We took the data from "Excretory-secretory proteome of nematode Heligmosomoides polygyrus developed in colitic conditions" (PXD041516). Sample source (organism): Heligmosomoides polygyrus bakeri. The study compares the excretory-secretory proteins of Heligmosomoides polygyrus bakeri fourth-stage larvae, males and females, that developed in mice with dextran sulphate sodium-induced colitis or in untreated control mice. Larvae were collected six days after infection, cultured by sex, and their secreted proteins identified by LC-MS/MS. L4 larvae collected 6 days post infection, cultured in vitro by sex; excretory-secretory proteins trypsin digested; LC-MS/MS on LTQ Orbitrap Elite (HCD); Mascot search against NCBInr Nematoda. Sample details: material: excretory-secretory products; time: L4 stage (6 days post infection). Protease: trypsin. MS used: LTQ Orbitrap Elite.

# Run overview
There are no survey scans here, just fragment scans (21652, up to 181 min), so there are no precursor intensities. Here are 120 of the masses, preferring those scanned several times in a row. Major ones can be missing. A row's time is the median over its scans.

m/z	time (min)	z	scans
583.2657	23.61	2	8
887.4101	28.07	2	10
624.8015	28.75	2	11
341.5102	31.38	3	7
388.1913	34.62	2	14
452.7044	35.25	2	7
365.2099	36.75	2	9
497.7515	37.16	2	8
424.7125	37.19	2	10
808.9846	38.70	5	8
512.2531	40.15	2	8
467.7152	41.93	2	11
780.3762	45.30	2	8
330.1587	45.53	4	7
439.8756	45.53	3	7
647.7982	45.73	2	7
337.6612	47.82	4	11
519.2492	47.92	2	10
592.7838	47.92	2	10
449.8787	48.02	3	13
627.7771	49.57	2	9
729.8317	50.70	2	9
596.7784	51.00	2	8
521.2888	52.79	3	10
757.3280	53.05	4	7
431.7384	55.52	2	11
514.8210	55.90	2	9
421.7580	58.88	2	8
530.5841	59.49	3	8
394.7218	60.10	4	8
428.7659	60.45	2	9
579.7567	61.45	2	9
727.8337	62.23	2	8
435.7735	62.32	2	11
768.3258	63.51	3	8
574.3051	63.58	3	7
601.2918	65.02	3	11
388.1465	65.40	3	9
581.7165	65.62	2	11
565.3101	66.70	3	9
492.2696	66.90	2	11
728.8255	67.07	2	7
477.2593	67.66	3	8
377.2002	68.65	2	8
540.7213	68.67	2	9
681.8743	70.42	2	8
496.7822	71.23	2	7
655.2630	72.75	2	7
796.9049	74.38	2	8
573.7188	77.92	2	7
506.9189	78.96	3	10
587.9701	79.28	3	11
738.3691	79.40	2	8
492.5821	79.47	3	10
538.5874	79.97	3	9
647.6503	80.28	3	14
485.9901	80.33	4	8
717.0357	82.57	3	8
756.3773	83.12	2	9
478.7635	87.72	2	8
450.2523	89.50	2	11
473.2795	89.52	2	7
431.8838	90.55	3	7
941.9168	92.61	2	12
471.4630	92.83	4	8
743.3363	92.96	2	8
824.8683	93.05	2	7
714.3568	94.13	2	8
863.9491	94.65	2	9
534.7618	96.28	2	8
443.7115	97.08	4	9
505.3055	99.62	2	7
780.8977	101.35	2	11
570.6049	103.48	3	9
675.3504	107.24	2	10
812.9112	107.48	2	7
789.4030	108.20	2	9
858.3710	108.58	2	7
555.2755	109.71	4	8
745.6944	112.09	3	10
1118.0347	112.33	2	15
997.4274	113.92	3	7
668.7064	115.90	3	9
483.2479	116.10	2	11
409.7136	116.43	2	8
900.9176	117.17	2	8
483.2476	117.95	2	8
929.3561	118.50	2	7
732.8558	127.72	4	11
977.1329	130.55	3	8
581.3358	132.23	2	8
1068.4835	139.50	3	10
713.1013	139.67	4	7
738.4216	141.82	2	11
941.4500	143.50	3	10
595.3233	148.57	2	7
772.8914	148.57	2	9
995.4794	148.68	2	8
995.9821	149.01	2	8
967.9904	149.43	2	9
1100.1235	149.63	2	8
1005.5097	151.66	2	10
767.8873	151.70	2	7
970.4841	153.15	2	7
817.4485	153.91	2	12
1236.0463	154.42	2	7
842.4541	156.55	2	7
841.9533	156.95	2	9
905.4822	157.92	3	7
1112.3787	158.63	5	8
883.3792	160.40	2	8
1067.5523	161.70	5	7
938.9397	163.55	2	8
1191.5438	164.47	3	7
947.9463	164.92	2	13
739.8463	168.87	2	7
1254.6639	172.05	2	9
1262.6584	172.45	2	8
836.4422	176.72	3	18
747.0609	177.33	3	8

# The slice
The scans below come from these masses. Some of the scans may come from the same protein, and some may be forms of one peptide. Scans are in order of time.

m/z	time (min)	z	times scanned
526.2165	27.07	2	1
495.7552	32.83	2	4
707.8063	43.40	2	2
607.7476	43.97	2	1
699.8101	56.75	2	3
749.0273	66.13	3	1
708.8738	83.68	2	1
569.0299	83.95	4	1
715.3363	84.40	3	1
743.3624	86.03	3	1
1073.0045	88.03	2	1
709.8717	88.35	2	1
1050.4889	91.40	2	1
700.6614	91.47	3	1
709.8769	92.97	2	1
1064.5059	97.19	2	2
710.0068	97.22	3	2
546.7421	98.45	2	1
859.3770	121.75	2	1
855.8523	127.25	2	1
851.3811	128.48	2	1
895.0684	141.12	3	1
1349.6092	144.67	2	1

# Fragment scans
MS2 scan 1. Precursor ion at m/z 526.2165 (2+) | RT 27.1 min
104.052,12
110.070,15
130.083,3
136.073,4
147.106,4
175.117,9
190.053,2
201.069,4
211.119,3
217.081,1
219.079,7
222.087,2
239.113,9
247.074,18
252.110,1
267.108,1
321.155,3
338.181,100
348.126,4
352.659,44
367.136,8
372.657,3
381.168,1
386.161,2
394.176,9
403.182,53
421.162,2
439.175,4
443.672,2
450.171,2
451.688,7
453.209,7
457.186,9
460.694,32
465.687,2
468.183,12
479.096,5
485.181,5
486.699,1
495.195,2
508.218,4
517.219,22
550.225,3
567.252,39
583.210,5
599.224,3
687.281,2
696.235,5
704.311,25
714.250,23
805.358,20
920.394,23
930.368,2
Peaks accounted for:
- y1, 175.12
- y2, 338.18
- y3, 453.21
- y4, 567.25
- y5, 704.31
- y5²⁺, 352.66
- y6, 805.36
- y6²⁺, 403.18
- y7²⁺, 460.69
- b2, 247.07
- b4, 485.18
- b5, 599.22
- b6, 714.25
- y2-NH3, 321.16
- y4-NH3, 550.23
- y5-NH3, 687.28
- y6-H2O²⁺, 394.18
- y7-H2O²⁺, 451.69
- b6-H2O, 696.24
- a2, 219.08
- a4, 457.19
- internal-TH-CO, 211.12
- internal-DT, 217.08
- internal-TH, 239.11
- internal-HN, 252.11
- internal-HND, 367.14
- internal-DTHN, 468.18
- imm. M, 104.05
- imm. H, 110.07
- imm. Y, 136.07
Candidate: MDTHNDYR
P(correct): 99%
From: Venom allergen/ancylostoma secreted protein-like 7 isoform 3 (G4XWX6)

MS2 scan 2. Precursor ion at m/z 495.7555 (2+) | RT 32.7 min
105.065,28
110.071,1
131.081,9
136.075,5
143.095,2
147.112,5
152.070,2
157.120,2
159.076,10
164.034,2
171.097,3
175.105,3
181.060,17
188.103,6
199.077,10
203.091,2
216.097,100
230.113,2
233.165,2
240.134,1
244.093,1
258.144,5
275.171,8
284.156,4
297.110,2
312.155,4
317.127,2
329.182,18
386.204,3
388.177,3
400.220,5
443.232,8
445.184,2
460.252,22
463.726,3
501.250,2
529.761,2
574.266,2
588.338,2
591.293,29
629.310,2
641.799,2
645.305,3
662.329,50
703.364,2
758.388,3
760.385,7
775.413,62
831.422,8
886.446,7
Peaks accounted for:
- y1, 147.11
- y2, 275.17
- y4, 460.25
- y5, 591.29
- y6, 662.33
- y7, 775.41
- b2, 216.10
- b3, 329.18
- b4, 400.22
- y2-NH3, 258.14
- y3-NH3, 386.20
- y5-NH3, 574.27
- y6-NH3, 645.31
- y7-NH3, 758.39
- y8-NH3, 886.45
- b3-NH3, 312.16
- a2, 188.10
- internal-MGQ, 317.13
- internal-MGQQ, 445.18
Candidate: SQLAMGQQK
P(correct): 99%
From: Venom allergen/ancylostoma secreted protein-like 7 isoform 3 (G4XWX6)

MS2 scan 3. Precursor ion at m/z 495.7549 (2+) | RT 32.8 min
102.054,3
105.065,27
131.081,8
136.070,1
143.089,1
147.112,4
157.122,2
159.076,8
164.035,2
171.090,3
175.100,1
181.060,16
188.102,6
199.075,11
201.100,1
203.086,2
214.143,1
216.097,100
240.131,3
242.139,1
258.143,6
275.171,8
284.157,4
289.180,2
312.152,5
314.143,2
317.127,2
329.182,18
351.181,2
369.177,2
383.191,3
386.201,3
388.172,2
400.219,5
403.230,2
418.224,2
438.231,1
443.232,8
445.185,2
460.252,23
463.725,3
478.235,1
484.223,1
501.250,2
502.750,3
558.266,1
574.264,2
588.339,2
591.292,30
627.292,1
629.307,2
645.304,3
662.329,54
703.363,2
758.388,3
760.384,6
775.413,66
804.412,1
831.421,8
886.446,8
Same precursor as scan 2 and at about the same time. Shared peaks include that scan's b3, b4, y1, y2, y4, y5, y6 and y7.
Peaks accounted for:
- y1, 147.11
- y2, 275.17
- y3, 403.23
- y4, 460.25
- y5, 591.29
- y6, 662.33
- y7, 775.41
- b2, 216.10
- b3, 329.18
- b4, 400.22
- y2-NH3, 258.14
- y3-NH3, 386.20
- y5-NH3, 574.26
- y6-NH3, 645.30
- y7-NH3, 758.39
- y8-NH3, 886.45
- b3-NH3, 312.15
- b4-NH3, 383.19
- a2, 188.10
- internal-AM, 203.09
- internal-GQQ, 314.14
- internal-MGQ, 317.13
- internal-MGQQ, 445.19
Candidate: SQLAMGQQK
P(correct): 99%
From: Venom allergen/ancylostoma secreted protein-like 7 isoform 3 (G4XWX6)

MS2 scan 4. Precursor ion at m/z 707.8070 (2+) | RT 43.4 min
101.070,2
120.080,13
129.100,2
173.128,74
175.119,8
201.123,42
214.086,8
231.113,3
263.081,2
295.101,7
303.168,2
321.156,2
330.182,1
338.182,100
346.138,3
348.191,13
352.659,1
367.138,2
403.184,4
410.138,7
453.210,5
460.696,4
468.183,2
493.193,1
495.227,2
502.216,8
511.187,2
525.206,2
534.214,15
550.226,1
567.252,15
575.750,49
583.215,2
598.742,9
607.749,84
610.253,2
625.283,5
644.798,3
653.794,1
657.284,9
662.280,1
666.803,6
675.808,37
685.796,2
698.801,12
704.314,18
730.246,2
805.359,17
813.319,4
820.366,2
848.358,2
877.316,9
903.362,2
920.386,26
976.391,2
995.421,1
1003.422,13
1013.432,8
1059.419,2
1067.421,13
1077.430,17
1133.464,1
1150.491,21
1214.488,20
Relative to scan 1, this peptide measures about 363.18 Da heavier. Recurring here: scan 1's y2, y3, y4, y5, y5²⁺, y6, y6²⁺ and y7²⁺. Shifted by that mass: that scan's b2 to 610.25 (b5 here), b4 to 848.36 (b7 here), b6 to 1077.43 (b9 here).
Peaks accounted for:
- y1, 175.12
- y2, 338.18
- y3, 453.21
- y4, 567.25
- y5, 704.31
- y5²⁺, 352.66
- y6, 805.36
- y6²⁺, 403.18
- y7, 920.39
- y7²⁺, 460.70
- y8, 1067.42
- y8²⁺, 534.21
- y9, 1214.49
- y9²⁺, 607.75
- y10²⁺, 657.28
- b2, 201.12
- b3, 348.19
- b4, 495.23
- b5, 610.25
- b7, 848.36
- b9, 1077.43
- y2-NH3, 321.16
- y4-NH3, 550.23
- y7-NH3, 903.36
- y8-CH4SO, 1003.42
- y8-CH4SO²⁺, 502.22
- y8-H2O²⁺, 525.21
- y9-CH4SO, 1150.49
- y9-CH4SO²⁺, 575.75
- y9-H2O²⁺, 598.74
- y10-CH4SO²⁺, 625.28
- b3-H2O, 330.18
- b9-CH4SO, 1013.43
- b9-H2O, 1059.42
- a2, 173.13
- a7, 820.37
- precursor-CH4SO²⁺, 675.81
- precursor-H2O²⁺, 698.80
- internal-HND, 367.14
- internal-FM[Oxidation]D, 410.14
- internal-DTHN, 468.18
- internal-FM[Oxidation]DT, 511.19
- imm. F, 120.08
Candidate: TVFM[Oxidation]DTHNDYR
P(correct): 99%
From: Venom allergen/ancylostoma secreted protein-like 7 isoform 3 (G4XWX6)

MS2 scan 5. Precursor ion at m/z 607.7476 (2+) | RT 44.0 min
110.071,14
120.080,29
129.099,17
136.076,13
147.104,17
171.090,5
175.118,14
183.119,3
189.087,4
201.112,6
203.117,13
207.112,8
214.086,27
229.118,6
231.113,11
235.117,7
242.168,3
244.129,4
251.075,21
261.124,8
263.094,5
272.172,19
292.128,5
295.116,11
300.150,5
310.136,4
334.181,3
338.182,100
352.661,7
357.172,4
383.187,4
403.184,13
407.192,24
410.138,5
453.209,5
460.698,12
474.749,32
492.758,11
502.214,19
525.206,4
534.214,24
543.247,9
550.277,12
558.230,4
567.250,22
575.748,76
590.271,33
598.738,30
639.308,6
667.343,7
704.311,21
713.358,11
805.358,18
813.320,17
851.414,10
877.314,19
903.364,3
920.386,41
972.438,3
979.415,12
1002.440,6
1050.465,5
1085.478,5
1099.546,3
Against scan 4, this peptide measures about 200.12 Da lighter. Shared peaks include that scan's y4, y5, y5²⁺, y6, y6²⁺, y7, y7²⁺ and y8²⁺. Shifted by that mass: that scan's b5 to 410.14 (b3 here), b9 to 877.31 (b7 here).
Peaks accounted for:
- y1, 175.12
- y2, 338.18
- y3, 453.21
- y4, 567.25
- y5, 704.31
- y5²⁺, 352.66
- y6, 805.36
- y6²⁺, 403.18
- y7, 920.39
- y7²⁺, 460.70
- y8²⁺, 534.21
- b3, 410.14
- b7, 877.31
- y7-NH3, 903.36
- y8-CH4SO²⁺, 502.21
- y8-H2O²⁺, 525.21
- b2-CH4SO, 231.11
- b7-CH4SO, 813.32
- precursor-CH4SO²⁺, 575.75
- precursor-H2O²⁺, 598.74
- imm. H, 110.07
- imm. F, 120.08
- imm. Y, 136.08
Candidate: FM[Oxidation]DTHNDYR
P(correct): 99%
From: Venom allergen/ancylostoma secreted protein-like 7 isoform 3 (G4XWX6)

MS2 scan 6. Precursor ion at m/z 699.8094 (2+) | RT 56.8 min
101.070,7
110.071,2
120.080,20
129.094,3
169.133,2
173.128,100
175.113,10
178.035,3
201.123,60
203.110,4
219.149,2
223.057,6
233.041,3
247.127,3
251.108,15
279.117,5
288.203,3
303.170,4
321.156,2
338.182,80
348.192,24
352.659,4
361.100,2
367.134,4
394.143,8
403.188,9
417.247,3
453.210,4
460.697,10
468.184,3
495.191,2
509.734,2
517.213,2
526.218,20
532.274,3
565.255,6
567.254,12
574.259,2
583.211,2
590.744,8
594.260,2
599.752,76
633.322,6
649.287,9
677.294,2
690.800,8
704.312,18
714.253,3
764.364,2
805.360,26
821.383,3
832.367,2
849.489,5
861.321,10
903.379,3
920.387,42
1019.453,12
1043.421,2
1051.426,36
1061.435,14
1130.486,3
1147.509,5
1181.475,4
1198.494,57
Against scan 4, the neutral mass is about 16.00 Da lighter. Recurring here: that scan's y3, y4, y5, y5²⁺, y6, y6²⁺, y7 and y7²⁺. Shifted by that mass, divided by the ion's charge: that scan's b5 to 594.26, b7 to 832.37, b9 to 1061.44, y8 to 1051.43, y8²⁺ to 526.22.
Peaks accounted for:
- y2, 338.18
- y3, 453.21
- y4, 567.25
- y5, 704.31
- y5²⁺, 352.66
- y6, 805.36
- y6²⁺, 403.19
- y7, 920.39
- y7²⁺, 460.70
- y8, 1051.43
- y8²⁺, 526.22
- y9, 1198.49
- y9²⁺, 599.75
- y10²⁺, 649.29
- b2, 201.12
- b3, 348.19
- b5, 594.26
- b7, 832.37
- b9, 1061.44
- y2-NH3, 321.16
- y8-H2O²⁺, 517.21
- y9-NH3, 1181.48
- y9-H2O²⁺, 590.74
- b6-H2O, 677.29
- b9-H2O, 1043.42
- a2, 173.13
- precursor-H2O²⁺, 690.80
- internal-FM, 279.12
- internal-HND, 367.13
- internal-FMD, 394.14
- internal-DTHN, 468.18
- internal-FMDT, 495.19
- imm. H, 110.07
- imm. F, 120.08
Candidate: TVFMDTHNDYR
P(correct): 99%
From: Venom allergen/ancylostoma secreted protein-like 7 isoform 3 (G4XWX6)

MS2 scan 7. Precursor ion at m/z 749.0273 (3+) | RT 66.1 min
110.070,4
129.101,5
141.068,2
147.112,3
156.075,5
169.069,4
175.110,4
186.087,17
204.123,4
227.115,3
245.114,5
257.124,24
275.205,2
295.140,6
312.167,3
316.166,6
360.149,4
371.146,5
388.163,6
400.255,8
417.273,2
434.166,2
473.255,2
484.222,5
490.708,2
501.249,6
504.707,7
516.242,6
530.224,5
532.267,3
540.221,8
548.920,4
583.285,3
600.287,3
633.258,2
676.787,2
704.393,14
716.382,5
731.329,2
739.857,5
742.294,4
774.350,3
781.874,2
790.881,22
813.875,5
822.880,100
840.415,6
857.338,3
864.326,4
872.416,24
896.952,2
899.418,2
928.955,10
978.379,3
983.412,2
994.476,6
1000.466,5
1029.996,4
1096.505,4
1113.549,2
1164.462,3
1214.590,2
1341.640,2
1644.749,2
Peaks accounted for:
- y1, 147.11
- y2, 275.21
- y8, 899.42
- y9, 1000.47
- y10, 1113.55
- y11, 1214.59
- y14²⁺, 774.35
- y15, 1644.75
- y15²⁺, 822.88
- y16²⁺, 872.42
- y17²⁺, 928.96
- y18²⁺, 994.48
- y19²⁺, 1030.00
- b2, 186.09
- b3, 257.12
- b4, 388.16
- b5, 501.25
- y1-H2O, 129.10
- y4-NH3, 400.26
- y15-CH4SO²⁺, 790.88
- y15-H2O²⁺, 813.88
- y16-CH4SO²⁺, 840.42
- y17-CH4SO²⁺, 896.95
- b5-NH3, 484.22
- b6-NH3, 583.29
- a5, 473.26
- internal-AML, 316.17
- imm. H, 110.07
Candidate: ANAMLVPM[Oxidation]DATITHDDDAAKK selected as M+1
P(correct): 95%
From: Venom allergen/ancylostoma secreted protein-like 7 isoform 3 (G4XWX6)

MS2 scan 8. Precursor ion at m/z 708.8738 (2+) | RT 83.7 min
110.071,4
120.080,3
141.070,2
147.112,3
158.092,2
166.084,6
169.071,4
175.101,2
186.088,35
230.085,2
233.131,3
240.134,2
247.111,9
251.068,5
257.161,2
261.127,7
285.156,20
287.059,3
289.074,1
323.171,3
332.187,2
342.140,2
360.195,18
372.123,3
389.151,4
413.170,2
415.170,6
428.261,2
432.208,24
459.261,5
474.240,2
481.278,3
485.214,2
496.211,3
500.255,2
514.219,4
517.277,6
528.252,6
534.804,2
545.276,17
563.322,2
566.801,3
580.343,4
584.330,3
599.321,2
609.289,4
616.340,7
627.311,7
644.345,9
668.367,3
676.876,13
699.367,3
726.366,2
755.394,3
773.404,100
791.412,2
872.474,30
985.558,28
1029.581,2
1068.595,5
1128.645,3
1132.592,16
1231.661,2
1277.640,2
Peaks accounted for:
- y1, 147.11
- y7, 773.40
- y8, 872.47
- y9, 985.56
- y10, 1132.59
- y10²⁺, 566.80
- y11, 1231.66
- y11²⁺, 616.34
- b2, 186.09
- b3, 285.16
- b5, 545.28
- b6, 644.35
- y7-H2O, 755.39
- y10-CH4SO, 1068.60
- y10-CH4SO²⁺, 534.80
- b4-NH3, 415.17
- b5-CH4SO, 481.28
- b5-NH3, 528.25
- b6-CH4SO, 580.34
- a2, 158.09
- a3, 257.16
- a5, 517.28
- precursor-CH4SO²⁺, 676.88
- internal-M[Oxidation]L-CO, 233.13
- internal-VM[Oxidation], 247.11
- internal-M[Oxidation]L, 261.13
- internal-VM[Oxidation]L, 360.20
- internal-PEDA, 413.17
- internal-VM[Oxidation]LV, 459.26
- internal-NVM[Oxidation]L, 474.24
Candidate: ANVM[Oxidation]LVPEDATIK
P(correct): 99%
From: a variant or close relative of Venom allergen/ancylostoma secreted protein-like 7 isoform 3 (G4XWX6)

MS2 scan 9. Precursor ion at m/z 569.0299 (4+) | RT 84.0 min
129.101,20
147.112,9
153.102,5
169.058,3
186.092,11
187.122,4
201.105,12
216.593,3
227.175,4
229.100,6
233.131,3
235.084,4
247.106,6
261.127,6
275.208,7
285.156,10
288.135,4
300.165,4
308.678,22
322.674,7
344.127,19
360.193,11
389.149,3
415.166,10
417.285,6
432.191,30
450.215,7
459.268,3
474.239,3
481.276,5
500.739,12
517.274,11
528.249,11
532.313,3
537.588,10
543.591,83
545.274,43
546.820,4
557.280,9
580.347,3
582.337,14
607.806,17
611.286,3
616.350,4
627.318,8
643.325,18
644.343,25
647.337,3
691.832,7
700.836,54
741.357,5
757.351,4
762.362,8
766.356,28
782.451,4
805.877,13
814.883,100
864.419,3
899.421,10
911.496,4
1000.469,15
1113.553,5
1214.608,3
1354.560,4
Peaks accounted for:
- y1, 147.11
- y2, 275.21
- y4, 417.29
- y5, 532.31
- y6, 647.34
- y7, 762.36
- y8, 899.42
- y8²⁺, 450.22
- y9, 1000.47
- y9²⁺, 500.74
- y10, 1113.55
- y10²⁺, 557.28
- y11, 1214.61
- y11²⁺, 607.81
- y12²⁺, 643.33
- y13²⁺, 700.84
- y14²⁺, 766.36
- y15²⁺, 814.88
- y15³⁺, 543.59
- y16²⁺, 864.42
- b3, 285.16
- b4, 432.19
- b5, 545.27
- b6, 644.34
- y1-H2O, 129.10
- y13-H2O²⁺, 691.83
- y14-H2O²⁺, 757.35
- y15-H2O²⁺, 805.88
- b2-NH3, 169.06
- b4-NH3, 415.17
- b5-CH4SO, 481.28
- b5-NH3, 528.25
- b6-CH4SO, 580.35
- b6-NH3, 627.32
- a6, 616.35
- internal-PM-CO, 201.11
- internal-PM, 229.10
- internal-M[Oxidation]L-CO, 233.13
- internal-M[Oxidation]L, 261.13
- internal-PMD, 344.13
- internal-VM[Oxidation]L, 360.19
- internal-NVM[Oxidation]L, 474.24
Candidate: ANVM[Oxidation]LVPMDATITHDDDAAKK selected as M+1
P(correct): 99%
From: a variant or close relative of Venom allergen/ancylostoma secreted protein-like 7 isoform 3 (G4XWX6)

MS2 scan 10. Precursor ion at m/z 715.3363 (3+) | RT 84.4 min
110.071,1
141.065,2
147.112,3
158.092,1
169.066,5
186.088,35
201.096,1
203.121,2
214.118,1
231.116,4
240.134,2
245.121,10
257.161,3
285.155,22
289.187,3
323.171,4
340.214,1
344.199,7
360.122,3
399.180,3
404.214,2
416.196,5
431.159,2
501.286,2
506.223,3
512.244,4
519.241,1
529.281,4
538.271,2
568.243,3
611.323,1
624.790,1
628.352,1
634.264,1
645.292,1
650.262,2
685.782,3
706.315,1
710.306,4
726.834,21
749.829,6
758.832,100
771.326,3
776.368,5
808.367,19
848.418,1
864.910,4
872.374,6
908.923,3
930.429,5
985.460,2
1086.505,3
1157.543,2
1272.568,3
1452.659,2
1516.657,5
Peaks accounted for:
- y1, 147.11
- y3, 289.19
- y4, 404.21
- y5, 519.24
- y6, 634.26
- y7, 771.33
- y8, 872.37
- y9, 985.46
- y10, 1086.51
- y11, 1157.54
- y12, 1272.57
- y13²⁺, 710.31
- y14, 1516.66
- y14²⁺, 758.83
- y15²⁺, 808.37
- y16²⁺, 864.91
- y17²⁺, 930.43
- b2, 186.09
- b3, 285.16
- b4, 416.20
- b5, 529.28
- b6, 628.35
- y14-CH4SO, 1452.66
- y14-CH4SO²⁺, 726.83
- y14-H2O²⁺, 749.83
- y15-CH4SO²⁺, 776.37
- b6-NH3, 611.32
- a2, 158.09
- a3, 257.16
- a5, 501.29
- internal-VM-CO, 203.12
- internal-NV, 214.12
- internal-VM, 231.12
- internal-VML, 344.20
- internal-PM[Oxidation]D, 360.12
- internal-PM[Oxidation]DA, 431.16
- internal-PM[Oxidation]DATI, 645.29
- imm. H, 110.07
Candidate: ANVMLVPM[Oxidation]DATITHDDDAAK
P(correct): 99%
From: a variant or close relative of Venom allergen/ancylostoma secreted protein-like 7 isoform 3 (G4XWX6)

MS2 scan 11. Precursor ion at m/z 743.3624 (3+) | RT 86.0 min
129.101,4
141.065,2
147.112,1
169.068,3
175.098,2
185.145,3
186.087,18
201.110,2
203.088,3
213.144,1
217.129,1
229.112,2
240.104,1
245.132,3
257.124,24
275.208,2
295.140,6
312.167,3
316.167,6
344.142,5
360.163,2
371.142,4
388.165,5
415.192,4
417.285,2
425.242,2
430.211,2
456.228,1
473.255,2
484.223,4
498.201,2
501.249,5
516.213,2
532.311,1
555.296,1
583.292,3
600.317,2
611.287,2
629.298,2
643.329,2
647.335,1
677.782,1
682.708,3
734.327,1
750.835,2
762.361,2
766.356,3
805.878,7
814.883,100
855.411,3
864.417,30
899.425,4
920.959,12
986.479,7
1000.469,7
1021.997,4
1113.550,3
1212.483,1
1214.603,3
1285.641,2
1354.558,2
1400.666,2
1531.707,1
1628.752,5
Peaks accounted for:
- y1, 147.11
- y2, 275.21
- y4, 417.29
- y5, 532.31
- y6, 647.34
- y7, 762.36
- y8, 899.43
- y9, 1000.47
- y10, 1113.55
- y11, 1214.60
- y12, 1285.64
- y12²⁺, 643.33
- y13, 1400.67
- y14, 1531.71
- y14²⁺, 766.36
- y15, 1628.75
- y15²⁺, 814.88
- y16²⁺, 864.42
- y17²⁺, 920.96
- y18²⁺, 986.48
- y19²⁺, 1022.00
- b2, 186.09
- b3, 257.12
- b4, 388.17
- b5, 501.25
- b6, 600.32
- y1-H2O, 129.10
- y15-H2O²⁺, 805.88
- y16-H2O²⁺, 855.41
- b4-NH3, 371.14
- b5-NH3, 484.22
- b6-NH3, 583.29
- a5, 473.26
- internal-ML, 245.13
- internal-AML, 316.17
- internal-NAML, 430.21
- internal-PMDAT, 516.21
- internal-PMDATI, 629.30
Candidate: ANAMLVPMDATITHDDDAAKK
P(correct): 99%
From: Venom allergen/ancylostoma secreted protein-like 7 isoform 3 (G4XWX6)

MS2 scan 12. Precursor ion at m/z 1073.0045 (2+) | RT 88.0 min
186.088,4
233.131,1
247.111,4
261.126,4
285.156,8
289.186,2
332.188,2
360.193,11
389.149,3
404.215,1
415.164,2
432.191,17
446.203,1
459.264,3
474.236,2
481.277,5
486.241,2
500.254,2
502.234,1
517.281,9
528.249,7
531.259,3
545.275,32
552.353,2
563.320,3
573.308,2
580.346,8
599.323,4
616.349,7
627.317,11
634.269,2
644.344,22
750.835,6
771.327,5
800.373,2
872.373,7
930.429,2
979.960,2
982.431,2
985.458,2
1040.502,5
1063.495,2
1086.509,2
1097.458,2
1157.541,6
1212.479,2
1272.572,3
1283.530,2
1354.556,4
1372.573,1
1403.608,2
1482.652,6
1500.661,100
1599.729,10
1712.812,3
Peaks accounted for:
- y3, 289.19
- y4, 404.22
- y6, 634.27
- y7, 771.33
- y8, 872.37
- y9, 985.46
- y10, 1086.51
- y11, 1157.54
- y12, 1272.57
- y13, 1403.61
- y14, 1500.66
- y14²⁺, 750.84
- y15, 1599.73
- y15²⁺, 800.37
- y16, 1712.81
- y17²⁺, 930.43
- y18²⁺, 979.96
- b2, 186.09
- b3, 285.16
- b4, 432.19
- b5, 545.28
- b6, 644.34
- y14-H2O, 1482.65
- b4-NH3, 415.16
- b5-CH4SO, 481.28
- b5-NH3, 528.25
- b6-CH4SO, 580.35
- b6-NH3, 627.32
- a5, 517.28
- a6, 616.35
- precursor-CH4SO²⁺, 1040.50
- precursor-H2O²⁺, 1063.50
- internal-M[Oxidation]L-CO, 233.13
- internal-VM[Oxidation], 247.11
- internal-M[Oxidation]L, 261.13
- internal-VM[Oxidation]L, 360.19
- internal-VM[Oxidation]LV, 459.26
- internal-NVM[Oxidation]L, 474.24
Candidate: ANVM[Oxidation]LVPMDATITHDDDAAK selected as M+1
P(correct): 99%
From: a variant or close relative of Venom allergen/ancylostoma secreted protein-like 7 isoform 3 (G4XWX6)

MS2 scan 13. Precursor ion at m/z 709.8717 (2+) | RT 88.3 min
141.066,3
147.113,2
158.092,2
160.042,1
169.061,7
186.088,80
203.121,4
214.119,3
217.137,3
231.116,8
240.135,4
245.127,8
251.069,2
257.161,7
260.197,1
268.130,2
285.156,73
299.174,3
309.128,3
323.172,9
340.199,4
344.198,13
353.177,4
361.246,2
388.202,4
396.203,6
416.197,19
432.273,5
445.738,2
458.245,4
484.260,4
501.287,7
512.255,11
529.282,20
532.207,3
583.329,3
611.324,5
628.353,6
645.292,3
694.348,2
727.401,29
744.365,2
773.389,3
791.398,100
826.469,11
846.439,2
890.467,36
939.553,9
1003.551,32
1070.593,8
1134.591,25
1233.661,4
Peaks accounted for:
- y1, 147.11
- y2, 260.20
- y3, 361.25
- y6, 694.35
- y7, 791.40
- y7²⁺, 396.20
- y8, 890.47
- y8²⁺, 445.74
- y9, 1003.55
- y10, 1134.59
- y11, 1233.66
- b2, 186.09
- b3, 285.16
- b4, 416.20
- b5, 529.28
- b6, 628.35
- y7-CH4SO, 727.40
- y7-H2O, 773.39
- y8-CH4SO, 826.47
- y9-CH4SO, 939.55
- y10-CH4SO, 1070.59
- b2-NH3, 169.06
- b3-NH3, 268.13
- b5-NH3, 512.26
- b6-NH3, 611.32
- a2, 158.09
- a3, 257.16
- a4, 388.20
- a5, 501.29
- internal-VM-CO, 203.12
- internal-NV, 214.12
- internal-VM, 231.12
- internal-VML, 344.20
- internal-NVML, 458.25
- internal-PM[Oxidation]DAT, 532.21
- internal-PM[Oxidation]DATI, 645.29
Candidate: ANVMLVPM[Oxidation]DATIK
P(correct): 99%
From: a variant or close relative of Venom allergen/ancylostoma secreted protein-like 7 isoform 3 (G4XWX6)

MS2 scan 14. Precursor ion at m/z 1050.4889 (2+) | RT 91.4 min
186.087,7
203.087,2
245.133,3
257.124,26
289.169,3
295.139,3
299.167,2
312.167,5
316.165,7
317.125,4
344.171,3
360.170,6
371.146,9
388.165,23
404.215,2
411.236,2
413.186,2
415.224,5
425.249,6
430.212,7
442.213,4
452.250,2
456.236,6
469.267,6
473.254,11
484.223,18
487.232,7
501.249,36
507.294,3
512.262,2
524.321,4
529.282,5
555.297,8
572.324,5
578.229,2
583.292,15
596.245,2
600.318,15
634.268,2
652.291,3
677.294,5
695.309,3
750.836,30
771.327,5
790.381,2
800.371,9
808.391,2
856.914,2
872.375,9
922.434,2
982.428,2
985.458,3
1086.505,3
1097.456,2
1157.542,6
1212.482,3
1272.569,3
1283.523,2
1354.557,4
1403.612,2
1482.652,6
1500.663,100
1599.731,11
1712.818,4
Against scan 11, this peptide measures about 128.10 Da lighter. The peaks in common include that scan's b2, b3, b4, b5 and b6. Shifted by that mass: that scan's y5 to 404.22 (y4 here), y7 to 634.27 (y6 here), y8 to 771.33 (y7 here), y9 to 872.38 (y8 here), y10 to 985.46 (y9 here).
Peaks accounted for:
- y4, 404.22
- y6, 634.27
- y7, 771.33
- y8, 872.38
- y9, 985.46
- y10, 1086.51
- y11, 1157.54
- y12, 1272.57
- y13, 1403.61
- y14, 1500.66
- y14²⁺, 750.84
- y15, 1599.73
- y15²⁺, 800.37
- y16, 1712.82
- y16²⁺, 856.91
- y17²⁺, 922.43
- b2, 186.09
- b3, 257.12
- b4, 388.17
- b5, 501.25
- b6, 600.32
- y14-H2O, 1482.65
- b5-NH3, 484.22
- b6-NH3, 583.29
- a4, 360.17
- a5, 473.25
- a6, 572.32
- internal-ML, 245.13
- internal-NAML, 430.21
Candidate: ANAMLVPMDATITHDDDAAK
P(correct): 98%
From: Venom allergen/ancylostoma secreted protein-like 7 isoform 3 (G4XWX6)

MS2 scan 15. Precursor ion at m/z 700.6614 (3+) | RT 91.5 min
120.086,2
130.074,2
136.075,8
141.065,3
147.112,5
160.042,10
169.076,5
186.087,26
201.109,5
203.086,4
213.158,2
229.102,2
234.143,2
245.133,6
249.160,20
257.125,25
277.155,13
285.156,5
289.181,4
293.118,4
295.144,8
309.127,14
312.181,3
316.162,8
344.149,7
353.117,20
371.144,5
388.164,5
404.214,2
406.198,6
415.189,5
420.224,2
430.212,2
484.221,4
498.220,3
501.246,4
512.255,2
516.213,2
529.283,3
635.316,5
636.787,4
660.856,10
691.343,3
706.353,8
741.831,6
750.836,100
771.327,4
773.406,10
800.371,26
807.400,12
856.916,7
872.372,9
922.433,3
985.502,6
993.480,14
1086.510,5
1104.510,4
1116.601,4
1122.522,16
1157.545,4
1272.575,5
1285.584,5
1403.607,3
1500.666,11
The same neutral mass as scan 14, in a different charge state and at about the same time. Shared peaks include scan 14's y11, y12, y13, y14, y14²⁺, y15²⁺, y16²⁺ and y17²⁺.
Peaks accounted for:
- y1, 147.11
- y4, 404.21
- y7, 771.33
- y8, 872.37
- y10, 1086.51
- y11, 1157.55
- y12, 1272.58
- y12²⁺, 636.79
- y13, 1403.61
- y14, 1500.67
- y14²⁺, 750.84
- y15²⁺, 800.37
- y16²⁺, 856.92
- y17²⁺, 922.43
- b2, 186.09
- b3, 257.13
- b4, 388.16
- b5, 501.25
- y6-NH3²⁺, 309.13
- y14-H2O²⁺, 741.83
- b4-NH3, 371.14
- b5-NH3, 484.22
- internal-AM, 203.09
- internal-LV, 213.16
- internal-PM, 229.10
- internal-ML, 245.13
- internal-NAML, 430.21
- internal-PMDAT, 516.21
Candidate: ANAMLVPMDATITHDDDAAK
P(correct): 99%
From: Venom allergen/ancylostoma secreted protein-like 7 isoform 3 (G4XWX6)

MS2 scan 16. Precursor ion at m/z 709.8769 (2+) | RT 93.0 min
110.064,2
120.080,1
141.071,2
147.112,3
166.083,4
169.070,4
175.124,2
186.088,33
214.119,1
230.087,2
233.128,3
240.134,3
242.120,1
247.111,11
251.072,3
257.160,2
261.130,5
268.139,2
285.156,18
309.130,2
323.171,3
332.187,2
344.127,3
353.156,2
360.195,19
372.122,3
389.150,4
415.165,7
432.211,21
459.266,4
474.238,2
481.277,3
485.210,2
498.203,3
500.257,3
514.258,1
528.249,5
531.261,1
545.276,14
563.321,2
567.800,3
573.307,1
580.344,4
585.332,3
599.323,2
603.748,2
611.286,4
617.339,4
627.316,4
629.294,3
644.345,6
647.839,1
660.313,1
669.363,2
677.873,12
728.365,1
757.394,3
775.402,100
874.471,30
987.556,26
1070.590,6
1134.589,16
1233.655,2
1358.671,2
The same precursor as scan 13, but 5 min later. A modification may sit on another residue here, which would move the fragments between the two sites. Recurring here: scan 13's b2, b3, y1, y10 and y11.
Peaks accounted for:
- y1, 147.11
- y7, 775.40
- y8, 874.47
- y9, 987.56
- y10, 1134.59
- y10²⁺, 567.80
- y11, 1233.66
- y11²⁺, 617.34
- b2, 186.09
- b3, 285.16
- b5, 545.28
- b6, 644.35
- y7-H2O, 757.39
- y10-CH4SO, 1070.59
- y11-CH4SO²⁺, 585.33
- b4-NH3, 415.17
- b5-CH4SO, 481.28
- b5-NH3, 528.25
- b6-CH4SO, 580.34
- b6-NH3, 627.32
- a3, 257.16
- precursor-CH4SO²⁺, 677.87
- internal-NV, 214.12
- internal-VM[Oxidation], 247.11
- internal-PMD, 344.13
- internal-VM[Oxidation]L, 360.20
- internal-VM[Oxidation]LV, 459.27
- internal-NVM[Oxidation]L, 474.24
- internal-PMDATI, 629.29
Candidate: ANVM[Oxidation]LVPMDATIK
P(correct): 90%
From: a variant or close relative of Venom allergen/ancylostoma secreted protein-like 7 isoform 3 (G4XWX6)

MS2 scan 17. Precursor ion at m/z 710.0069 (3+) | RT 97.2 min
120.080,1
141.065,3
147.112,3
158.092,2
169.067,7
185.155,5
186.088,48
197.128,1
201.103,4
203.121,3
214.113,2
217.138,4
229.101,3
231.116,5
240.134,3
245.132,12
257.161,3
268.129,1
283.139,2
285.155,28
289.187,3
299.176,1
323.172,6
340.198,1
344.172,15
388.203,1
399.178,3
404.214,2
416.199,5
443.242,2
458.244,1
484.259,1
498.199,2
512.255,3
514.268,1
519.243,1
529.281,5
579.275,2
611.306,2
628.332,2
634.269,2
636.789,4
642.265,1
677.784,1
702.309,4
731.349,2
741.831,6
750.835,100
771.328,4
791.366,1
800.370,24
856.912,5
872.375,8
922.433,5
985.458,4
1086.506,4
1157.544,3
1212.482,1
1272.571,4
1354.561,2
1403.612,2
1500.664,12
Against scan 10, the neutral mass is about 15.99 Da lighter. The peaks in common include scan 10's y5, y6, y7, y8, y9, y10, y11 and y12. Shifted by that mass, divided by the ion's charge: scan 10's y13²⁺ to 702.31, y14 to 1500.66, y14²⁺ to 750.84, y15²⁺ to 800.37, y16²⁺ to 856.91.
Peaks accounted for:
- y1, 147.11
- y3, 289.19
- y4, 404.21
- y5, 519.24
- y6, 634.27
- y7, 771.33
- y8, 872.38
- y9, 985.46
- y10, 1086.51
- y11, 1157.54
- y11²⁺, 579.28
- y12, 1272.57
- y12²⁺, 636.79
- y13, 1403.61
- y13²⁺, 702.31
- y14, 1500.66
- y14²⁺, 750.84
- y15²⁺, 800.37
- y16²⁺, 856.91
- y17²⁺, 922.43
- b2, 186.09
- b3, 285.16
- b4, 416.20
- b5, 529.28
- y14-H2O²⁺, 741.83
- y15-H2O²⁺, 791.37
- b3-NH3, 268.13
- b5-NH3, 512.26
- a2, 158.09
- a3, 257.16
- a4, 388.20
- internal-VP, 197.13
- internal-VM-CO, 203.12
- internal-ML-CO, 217.14
- internal-PM, 229.10
- internal-VM, 231.12
- internal-ML, 245.13
- internal-NVML, 458.24
Candidate: ANVMLVPMDATITHDDDAAK
P(correct): 99%
From: a variant or close relative of Venom allergen/ancylostoma secreted protein-like 7 isoform 3 (G4XWX6)

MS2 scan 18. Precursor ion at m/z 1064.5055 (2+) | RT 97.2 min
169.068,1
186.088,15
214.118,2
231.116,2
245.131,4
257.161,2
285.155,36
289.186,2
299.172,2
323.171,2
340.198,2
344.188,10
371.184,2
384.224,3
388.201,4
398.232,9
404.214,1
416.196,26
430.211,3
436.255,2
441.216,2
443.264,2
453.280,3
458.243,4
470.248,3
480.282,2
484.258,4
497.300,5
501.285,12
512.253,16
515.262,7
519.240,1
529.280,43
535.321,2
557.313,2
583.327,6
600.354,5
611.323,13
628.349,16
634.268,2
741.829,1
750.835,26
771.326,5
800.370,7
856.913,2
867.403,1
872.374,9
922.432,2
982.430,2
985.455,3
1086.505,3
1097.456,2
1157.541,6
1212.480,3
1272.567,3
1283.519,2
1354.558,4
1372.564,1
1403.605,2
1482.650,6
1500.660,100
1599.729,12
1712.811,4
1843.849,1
Same neutral mass as scan 17, in a different charge state and at about the same time. The peaks in common include that scan's y11, y12, y13, y14, y14²⁺, y15²⁺, y16²⁺ and y17²⁺.
Peaks accounted for:
- y3, 289.19
- y4, 404.21
- y5, 519.24
- y6, 634.27
- y7, 771.33
- y8, 872.37
- y9, 985.46
- y10, 1086.51
- y11, 1157.54
- y12, 1272.57
- y13, 1403.61
- y14, 1500.66
- y14²⁺, 750.84
- y15, 1599.73
- y15²⁺, 800.37
- y16, 1712.81
- y16²⁺, 856.91
- y17, 1843.85
- y17²⁺, 922.43
- b2, 186.09
- b3, 285.16
- b4, 416.20
- b5, 529.28
- b6, 628.35
- y14-H2O, 1482.65
- y14-H2O²⁺, 741.83
- b5-NH3, 512.25
- b6-NH3, 611.32
- a3, 257.16
- a4, 388.20
- a5, 501.29
- a6, 600.35
- internal-NV, 214.12
- internal-VM, 231.12
- internal-ML, 245.13
- internal-NVML, 458.24
Candidate: ANVMLVPMDATITHDDDAAK
P(correct): 99%
From: a variant or close relative of Venom allergen/ancylostoma secreted protein-like 7 isoform 3 (G4XWX6)

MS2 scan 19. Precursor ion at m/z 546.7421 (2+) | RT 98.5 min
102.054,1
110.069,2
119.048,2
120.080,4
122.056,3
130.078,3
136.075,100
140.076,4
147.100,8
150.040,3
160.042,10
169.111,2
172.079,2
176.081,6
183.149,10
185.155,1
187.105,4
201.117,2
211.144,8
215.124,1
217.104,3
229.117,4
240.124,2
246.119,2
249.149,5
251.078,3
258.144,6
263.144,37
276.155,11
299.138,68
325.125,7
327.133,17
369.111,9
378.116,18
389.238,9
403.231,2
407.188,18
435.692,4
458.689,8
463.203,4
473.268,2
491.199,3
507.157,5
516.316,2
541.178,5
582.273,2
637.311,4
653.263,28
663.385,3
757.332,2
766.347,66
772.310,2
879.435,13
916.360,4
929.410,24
Peaks accounted for:
- y2, 276.16
- y3, 389.24
- y5, 653.26
- y6, 766.35
- y7, 929.41
- b2, 327.13
- y2-H2O, 258.14
- a2, 299.14
- internal-DI, 229.12
- internal-IC[Methylthio]D, 378.12
- internal-IC[Methylthio]DI, 491.20
- internal-C[Methylthio]DIE, 507.16
- internal-YIC[Methylthio]D, 541.18
- imm. E, 102.05
- imm. Y, 136.08
Candidate: YYIC[Methylthio]DIEK
P(correct): 98%
From: Venom allergen/ancylostoma secreted protein-like 7 isoform 3 (G4XWX6)

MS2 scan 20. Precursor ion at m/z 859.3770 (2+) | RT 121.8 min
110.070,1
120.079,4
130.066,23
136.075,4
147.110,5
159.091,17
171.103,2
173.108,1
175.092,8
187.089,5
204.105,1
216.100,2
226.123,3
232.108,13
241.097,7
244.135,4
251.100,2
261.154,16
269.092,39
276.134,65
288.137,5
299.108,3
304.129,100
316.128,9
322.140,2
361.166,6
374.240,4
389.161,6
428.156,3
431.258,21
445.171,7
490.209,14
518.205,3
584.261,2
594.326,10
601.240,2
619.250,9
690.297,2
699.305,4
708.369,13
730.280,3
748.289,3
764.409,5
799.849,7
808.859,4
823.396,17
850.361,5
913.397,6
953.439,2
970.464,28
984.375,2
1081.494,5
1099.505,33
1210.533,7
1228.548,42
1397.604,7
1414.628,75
Peaks accounted for:
- y2, 261.15
- y3, 374.24
- y4, 431.26
- y5, 594.33
- y6, 708.37
- y7, 823.40
- y8, 970.46
- y9, 1099.51
- y10, 1228.55
- y11, 1414.63
- y12²⁺, 808.86
- b2, 304.13
- b3, 490.21
- b4, 619.25
- b5, 748.29
- y8-NH3, 953.44
- y9-H2O, 1081.49
- y10-H2O, 1210.53
- y11-NH3, 1397.60
- y11-NH3²⁺, 699.31
- y12-H2O²⁺, 799.85
- b4-H2O, 601.24
- b5-H2O, 730.28
- a2, 276.13
- internal-WE-CO, 288.14
- internal-WE, 316.13
- internal-W[Oxidation]W-CO, 361.17
- internal-W[Oxidation]W, 389.16
- internal-WEE, 445.17
- internal-W[Oxidation]WE, 518.21
- imm. F, 120.08
- imm. Y, 136.08
- imm. W, 159.09
Candidate: TW[Oxidation]WEEFDNYGLNK
P(correct): 90%
From: a variant or close relative of Venom allergen/ancylostoma secreted protein-like 7 isoform 3 (G4XWX6)

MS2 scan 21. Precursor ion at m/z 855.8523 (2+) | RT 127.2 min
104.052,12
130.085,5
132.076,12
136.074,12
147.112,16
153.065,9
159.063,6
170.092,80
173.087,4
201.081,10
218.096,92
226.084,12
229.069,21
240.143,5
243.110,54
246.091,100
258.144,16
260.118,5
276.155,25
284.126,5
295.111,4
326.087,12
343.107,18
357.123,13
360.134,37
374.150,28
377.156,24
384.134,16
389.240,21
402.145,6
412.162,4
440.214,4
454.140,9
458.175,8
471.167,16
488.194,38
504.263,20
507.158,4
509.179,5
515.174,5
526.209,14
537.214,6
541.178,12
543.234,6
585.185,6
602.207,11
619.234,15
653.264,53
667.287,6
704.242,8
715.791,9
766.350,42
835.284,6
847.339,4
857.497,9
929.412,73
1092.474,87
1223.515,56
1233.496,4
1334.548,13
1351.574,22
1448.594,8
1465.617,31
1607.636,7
Relative to scan 19, the neutral mass is about 618.22 Da heavier. Shared peaks include that scan's y2, y3, y5, y6 and y7.
Peaks accounted for:
- y1, 147.11
- y2, 276.16
- y3, 389.24
- y4, 504.26
- y5, 653.26
- y6, 766.35
- y7, 929.41
- y8, 1092.47
- y9, 1223.52
- y10, 1351.57
- y11, 1465.62
- b2, 246.09
- b3, 360.13
- b4, 488.19
- b5, 619.23
- y1-NH3, 130.09
- y2-H2O, 258.14
- y10-NH3, 1334.55
- y10-H2O²⁺, 667.29
- y11-NH3, 1448.59
- b3-NH3, 343.11
- b4-NH3, 471.17
- b5-NH3, 602.21
- a2, 218.10
- precursor-NH3²⁺, 847.34
- internal-NQ, 243.11
- internal-MY, 295.11
- internal-MNQ, 374.15
- internal-MYY, 458.18
- internal-C[Methylthio]DIE, 507.16
- internal-NQMY, 537.21
- internal-YIC[Methylthio]D, 541.18
- imm. M, 104.05
- imm. Y, 136.07
Candidate: NMNQMYYIC[Methylthio]DIEK
P(correct): 99%
From: Venom allergen/ancylostoma secreted protein-like 7 isoform 3 (G4XWX6)

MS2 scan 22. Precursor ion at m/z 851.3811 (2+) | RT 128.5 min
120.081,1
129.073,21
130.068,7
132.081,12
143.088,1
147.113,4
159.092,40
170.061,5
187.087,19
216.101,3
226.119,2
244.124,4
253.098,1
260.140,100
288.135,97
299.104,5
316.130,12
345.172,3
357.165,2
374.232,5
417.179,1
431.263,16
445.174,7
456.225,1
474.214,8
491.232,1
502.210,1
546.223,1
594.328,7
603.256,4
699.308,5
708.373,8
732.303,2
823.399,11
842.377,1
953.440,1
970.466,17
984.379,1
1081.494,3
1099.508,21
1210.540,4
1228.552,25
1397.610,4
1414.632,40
Relative to scan 20, this peptide measures about 15.99 Da lighter. The peaks in common include that scan's y4, y5, y6, y7, y8, y9, y10 and y11. Shifted by that mass: that scan's b2 to 288.14, b3 to 474.21, b4 to 603.26, b5 to 732.30.
Peaks accounted for:
- y1, 147.11
- y4, 431.26
- y5, 594.33
- y6, 708.37
- y7, 823.40
- y8, 970.47
- y9, 1099.51
- y10, 1228.55
- y11, 1414.63
- b2, 288.14
- b3, 474.21
- b4, 603.26
- b5, 732.30
- y8-NH3, 953.44
- y9-H2O, 1081.49
- y10-H2O, 1210.54
- y11-NH3, 1397.61
- y11-NH3²⁺, 699.31
- a2, 260.14
- precursor-H2O²⁺, 842.38
- internal-WE, 316.13
- internal-WEE, 445.17
- internal-WWE, 502.21
- imm. F, 120.08
- imm. W, 159.09
Candidate: TWWEEFDNYGLNK
P(correct): 99%
From: a variant or close relative of Venom allergen/ancylostoma secreted protein-like 7 isoform 3 (G4XWX6)

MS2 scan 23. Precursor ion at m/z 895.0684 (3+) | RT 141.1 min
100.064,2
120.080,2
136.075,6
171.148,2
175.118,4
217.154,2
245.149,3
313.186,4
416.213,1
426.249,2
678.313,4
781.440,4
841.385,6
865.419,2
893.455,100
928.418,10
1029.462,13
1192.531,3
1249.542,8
Peaks accounted for:
- y1, 175.12
- y5, 678.31
- y6, 841.39
- y7, 928.42
- y8, 1029.46
- y9, 1192.53
- y10, 1249.54
- b3, 313.19
- a2, 171.15
- imm. Y, 136.08
Candidate: VVNLNQLC[Methylthio]PYNEGYTSYTDWTR selected as M+1
P(correct): 70%
Close rivals: VVNLNQLC[Methylthio]PYN[Deamidated]EGYTSYTDWTR 15%; other 15%
From: a variant or close relative of Venom allergen/ancylostoma secreted protein-like 7 isoform 3 (G4XWX6)

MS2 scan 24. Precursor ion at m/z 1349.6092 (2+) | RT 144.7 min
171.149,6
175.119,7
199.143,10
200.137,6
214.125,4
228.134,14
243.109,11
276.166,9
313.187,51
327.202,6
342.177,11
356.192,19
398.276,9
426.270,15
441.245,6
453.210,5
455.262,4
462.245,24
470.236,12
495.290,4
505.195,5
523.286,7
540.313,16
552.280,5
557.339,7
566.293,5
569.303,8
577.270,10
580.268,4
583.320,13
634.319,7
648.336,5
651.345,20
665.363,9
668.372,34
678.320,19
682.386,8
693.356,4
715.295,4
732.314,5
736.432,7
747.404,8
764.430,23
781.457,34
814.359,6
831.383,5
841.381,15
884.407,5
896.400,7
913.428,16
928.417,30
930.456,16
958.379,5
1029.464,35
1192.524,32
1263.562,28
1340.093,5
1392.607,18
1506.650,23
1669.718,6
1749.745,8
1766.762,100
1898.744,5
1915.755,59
Peaks accounted for:
- y1, 175.12
- y2, 276.17
- y3, 462.25
- y4, 577.27
- y5, 678.32
- y6, 841.38
- y7, 928.42
- y8, 1029.46
- y9, 1192.52
- y10, 1263.56
- y11, 1392.61
- y12, 1506.65
- y13, 1669.72
- y14, 1766.76
- y15, 1915.76
- y15²⁺, 958.38
- b2, 199.14
- b3, 313.19
- b4, 426.27
- b5, 540.31
- b6, 668.37
- b7, 781.46
- b8, 930.46
- y14-NH3, 1749.75
- y15-NH3, 1898.74
- b5-NH3, 523.29
- b6-NH3, 651.35
- b7-NH3, 764.43
- b8-NH3, 913.43
- a2, 171.15
- a4, 398.28
- precursor-NH3²⁺, 1340.09
- internal-NL, 228.13
- internal-NQ, 243.11
- internal-VNL, 327.20
- internal-NLN, 342.18
- internal-LNQ, 356.19
- internal-VNLN, 441.25
- internal-NLNQ, 470.24
Candidate: VVNLNQLC[Methylthio]PYNEAYTSYTDWTR selected as M+2
P(correct): 99%
From: Venom allergen/ancylostoma secreted protein-like 7 isoform 3 (G4XWX6)

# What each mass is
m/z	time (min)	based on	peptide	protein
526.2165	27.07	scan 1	MDTHNDYR	Venom allergen/ancylostoma secreted protein-like 7 isoform 3 (G4XWX6)
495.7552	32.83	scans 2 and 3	SQLAMGQQK	Venom allergen/ancylostoma secreted protein-like 7 isoform 3 (G4XWX6)
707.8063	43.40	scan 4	TVFM[Oxidation]DTHNDYR	Venom allergen/ancylostoma secreted protein-like 7 isoform 3 (G4XWX6)
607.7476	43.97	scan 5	FM[Oxidation]DTHNDYR	Venom allergen/ancylostoma secreted protein-like 7 isoform 3 (G4XWX6)
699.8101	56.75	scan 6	TVFMDTHNDYR	Venom allergen/ancylostoma secreted protein-like 7 isoform 3 (G4XWX6)
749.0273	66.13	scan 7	ANAMLVPM[Oxidation]DATITHDDDAAKK selected as M+1	Venom allergen/ancylostoma secreted protein-like 7 isoform 3 (G4XWX6)
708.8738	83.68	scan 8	ANVM[Oxidation]LVPEDATIK	a variant or close relative of Venom allergen/ancylostoma secreted protein-like 7 isoform 3 (G4XWX6)
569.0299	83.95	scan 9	ANVM[Oxidation]LVPMDATITHDDDAAKK selected as M+1	a variant or close relative of Venom allergen/ancylostoma secreted protein-like 7 isoform 3 (G4XWX6)
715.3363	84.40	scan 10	ANVMLVPM[Oxidation]DATITHDDDAAK	a variant or close relative of Venom allergen/ancylostoma secreted protein-like 7 isoform 3 (G4XWX6)
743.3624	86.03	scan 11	ANAMLVPMDATITHDDDAAKK	Venom allergen/ancylostoma secreted protein-like 7 isoform 3 (G4XWX6)
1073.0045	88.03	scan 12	ANVM[Oxidation]LVPMDATITHDDDAAK selected as M+1	a variant or close relative of Venom allergen/ancylostoma secreted protein-like 7 isoform 3 (G4XWX6)
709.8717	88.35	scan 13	ANVMLVPM[Oxidation]DATIK	a variant or close relative of Venom allergen/ancylostoma secreted protein-like 7 isoform 3 (G4XWX6)
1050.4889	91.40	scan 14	ANAMLVPMDATITHDDDAAK	Venom allergen/ancylostoma secreted protein-like 7 isoform 3 (G4XWX6)
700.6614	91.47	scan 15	ANAMLVPMDATITHDDDAAK	Venom allergen/ancylostoma secreted protein-like 7 isoform 3 (G4XWX6)
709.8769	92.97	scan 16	ANVM[Oxidation]LVPMDATIK	a variant or close relative of Venom allergen/ancylostoma secreted protein-like 7 isoform 3 (G4XWX6)
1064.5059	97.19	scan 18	ANVMLVPMDATITHDDDAAK	a variant or close relative of Venom allergen/ancylostoma secreted protein-like 7 isoform 3 (G4XWX6)
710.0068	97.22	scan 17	ANVMLVPMDATITHDDDAAK	a variant or close relative of Venom allergen/ancylostoma secreted protein-like 7 isoform 3 (G4XWX6)
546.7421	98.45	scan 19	YYIC[Methylthio]DIEK	Venom allergen/ancylostoma secreted protein-like 7 isoform 3 (G4XWX6)
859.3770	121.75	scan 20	TW[Oxidation]WEEFDNYGLNK	a variant or close relative of Venom allergen/ancylostoma secreted protein-like 7 isoform 3 (G4XWX6)
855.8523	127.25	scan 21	NMNQMYYIC[Methylthio]DIEK	Venom allergen/ancylostoma secreted protein-like 7 isoform 3 (G4XWX6)
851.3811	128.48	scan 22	TWWEEFDNYGLNK	a variant or close relative of Venom allergen/ancylostoma secreted protein-like 7 isoform 3 (G4XWX6)
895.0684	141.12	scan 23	VVNLNQLC[Methylthio]PYNEGYTSYTDWTR selected as M+1 (uncertain)	a variant or close relative of Venom allergen/ancylostoma secreted protein-like 7 isoform 3 (G4XWX6)
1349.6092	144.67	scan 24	VVNLNQLC[Methylthio]PYNEAYTSYTDWTR selected as M+2	Venom allergen/ancylostoma secreted protein-like 7 isoform 3 (G4XWX6)

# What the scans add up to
- Scans 1, 2, 3, 4, 5, 6, 7, 8, 9, 10, 11, 12, 13, 14, 15, 16, 17, 18, 19, 20, 21, 22, 23 and 24: 15 peptides of Venom allergen/ancylostoma secreted protein-like 7 isoform 3 (G4XWX6) or of its close relatives.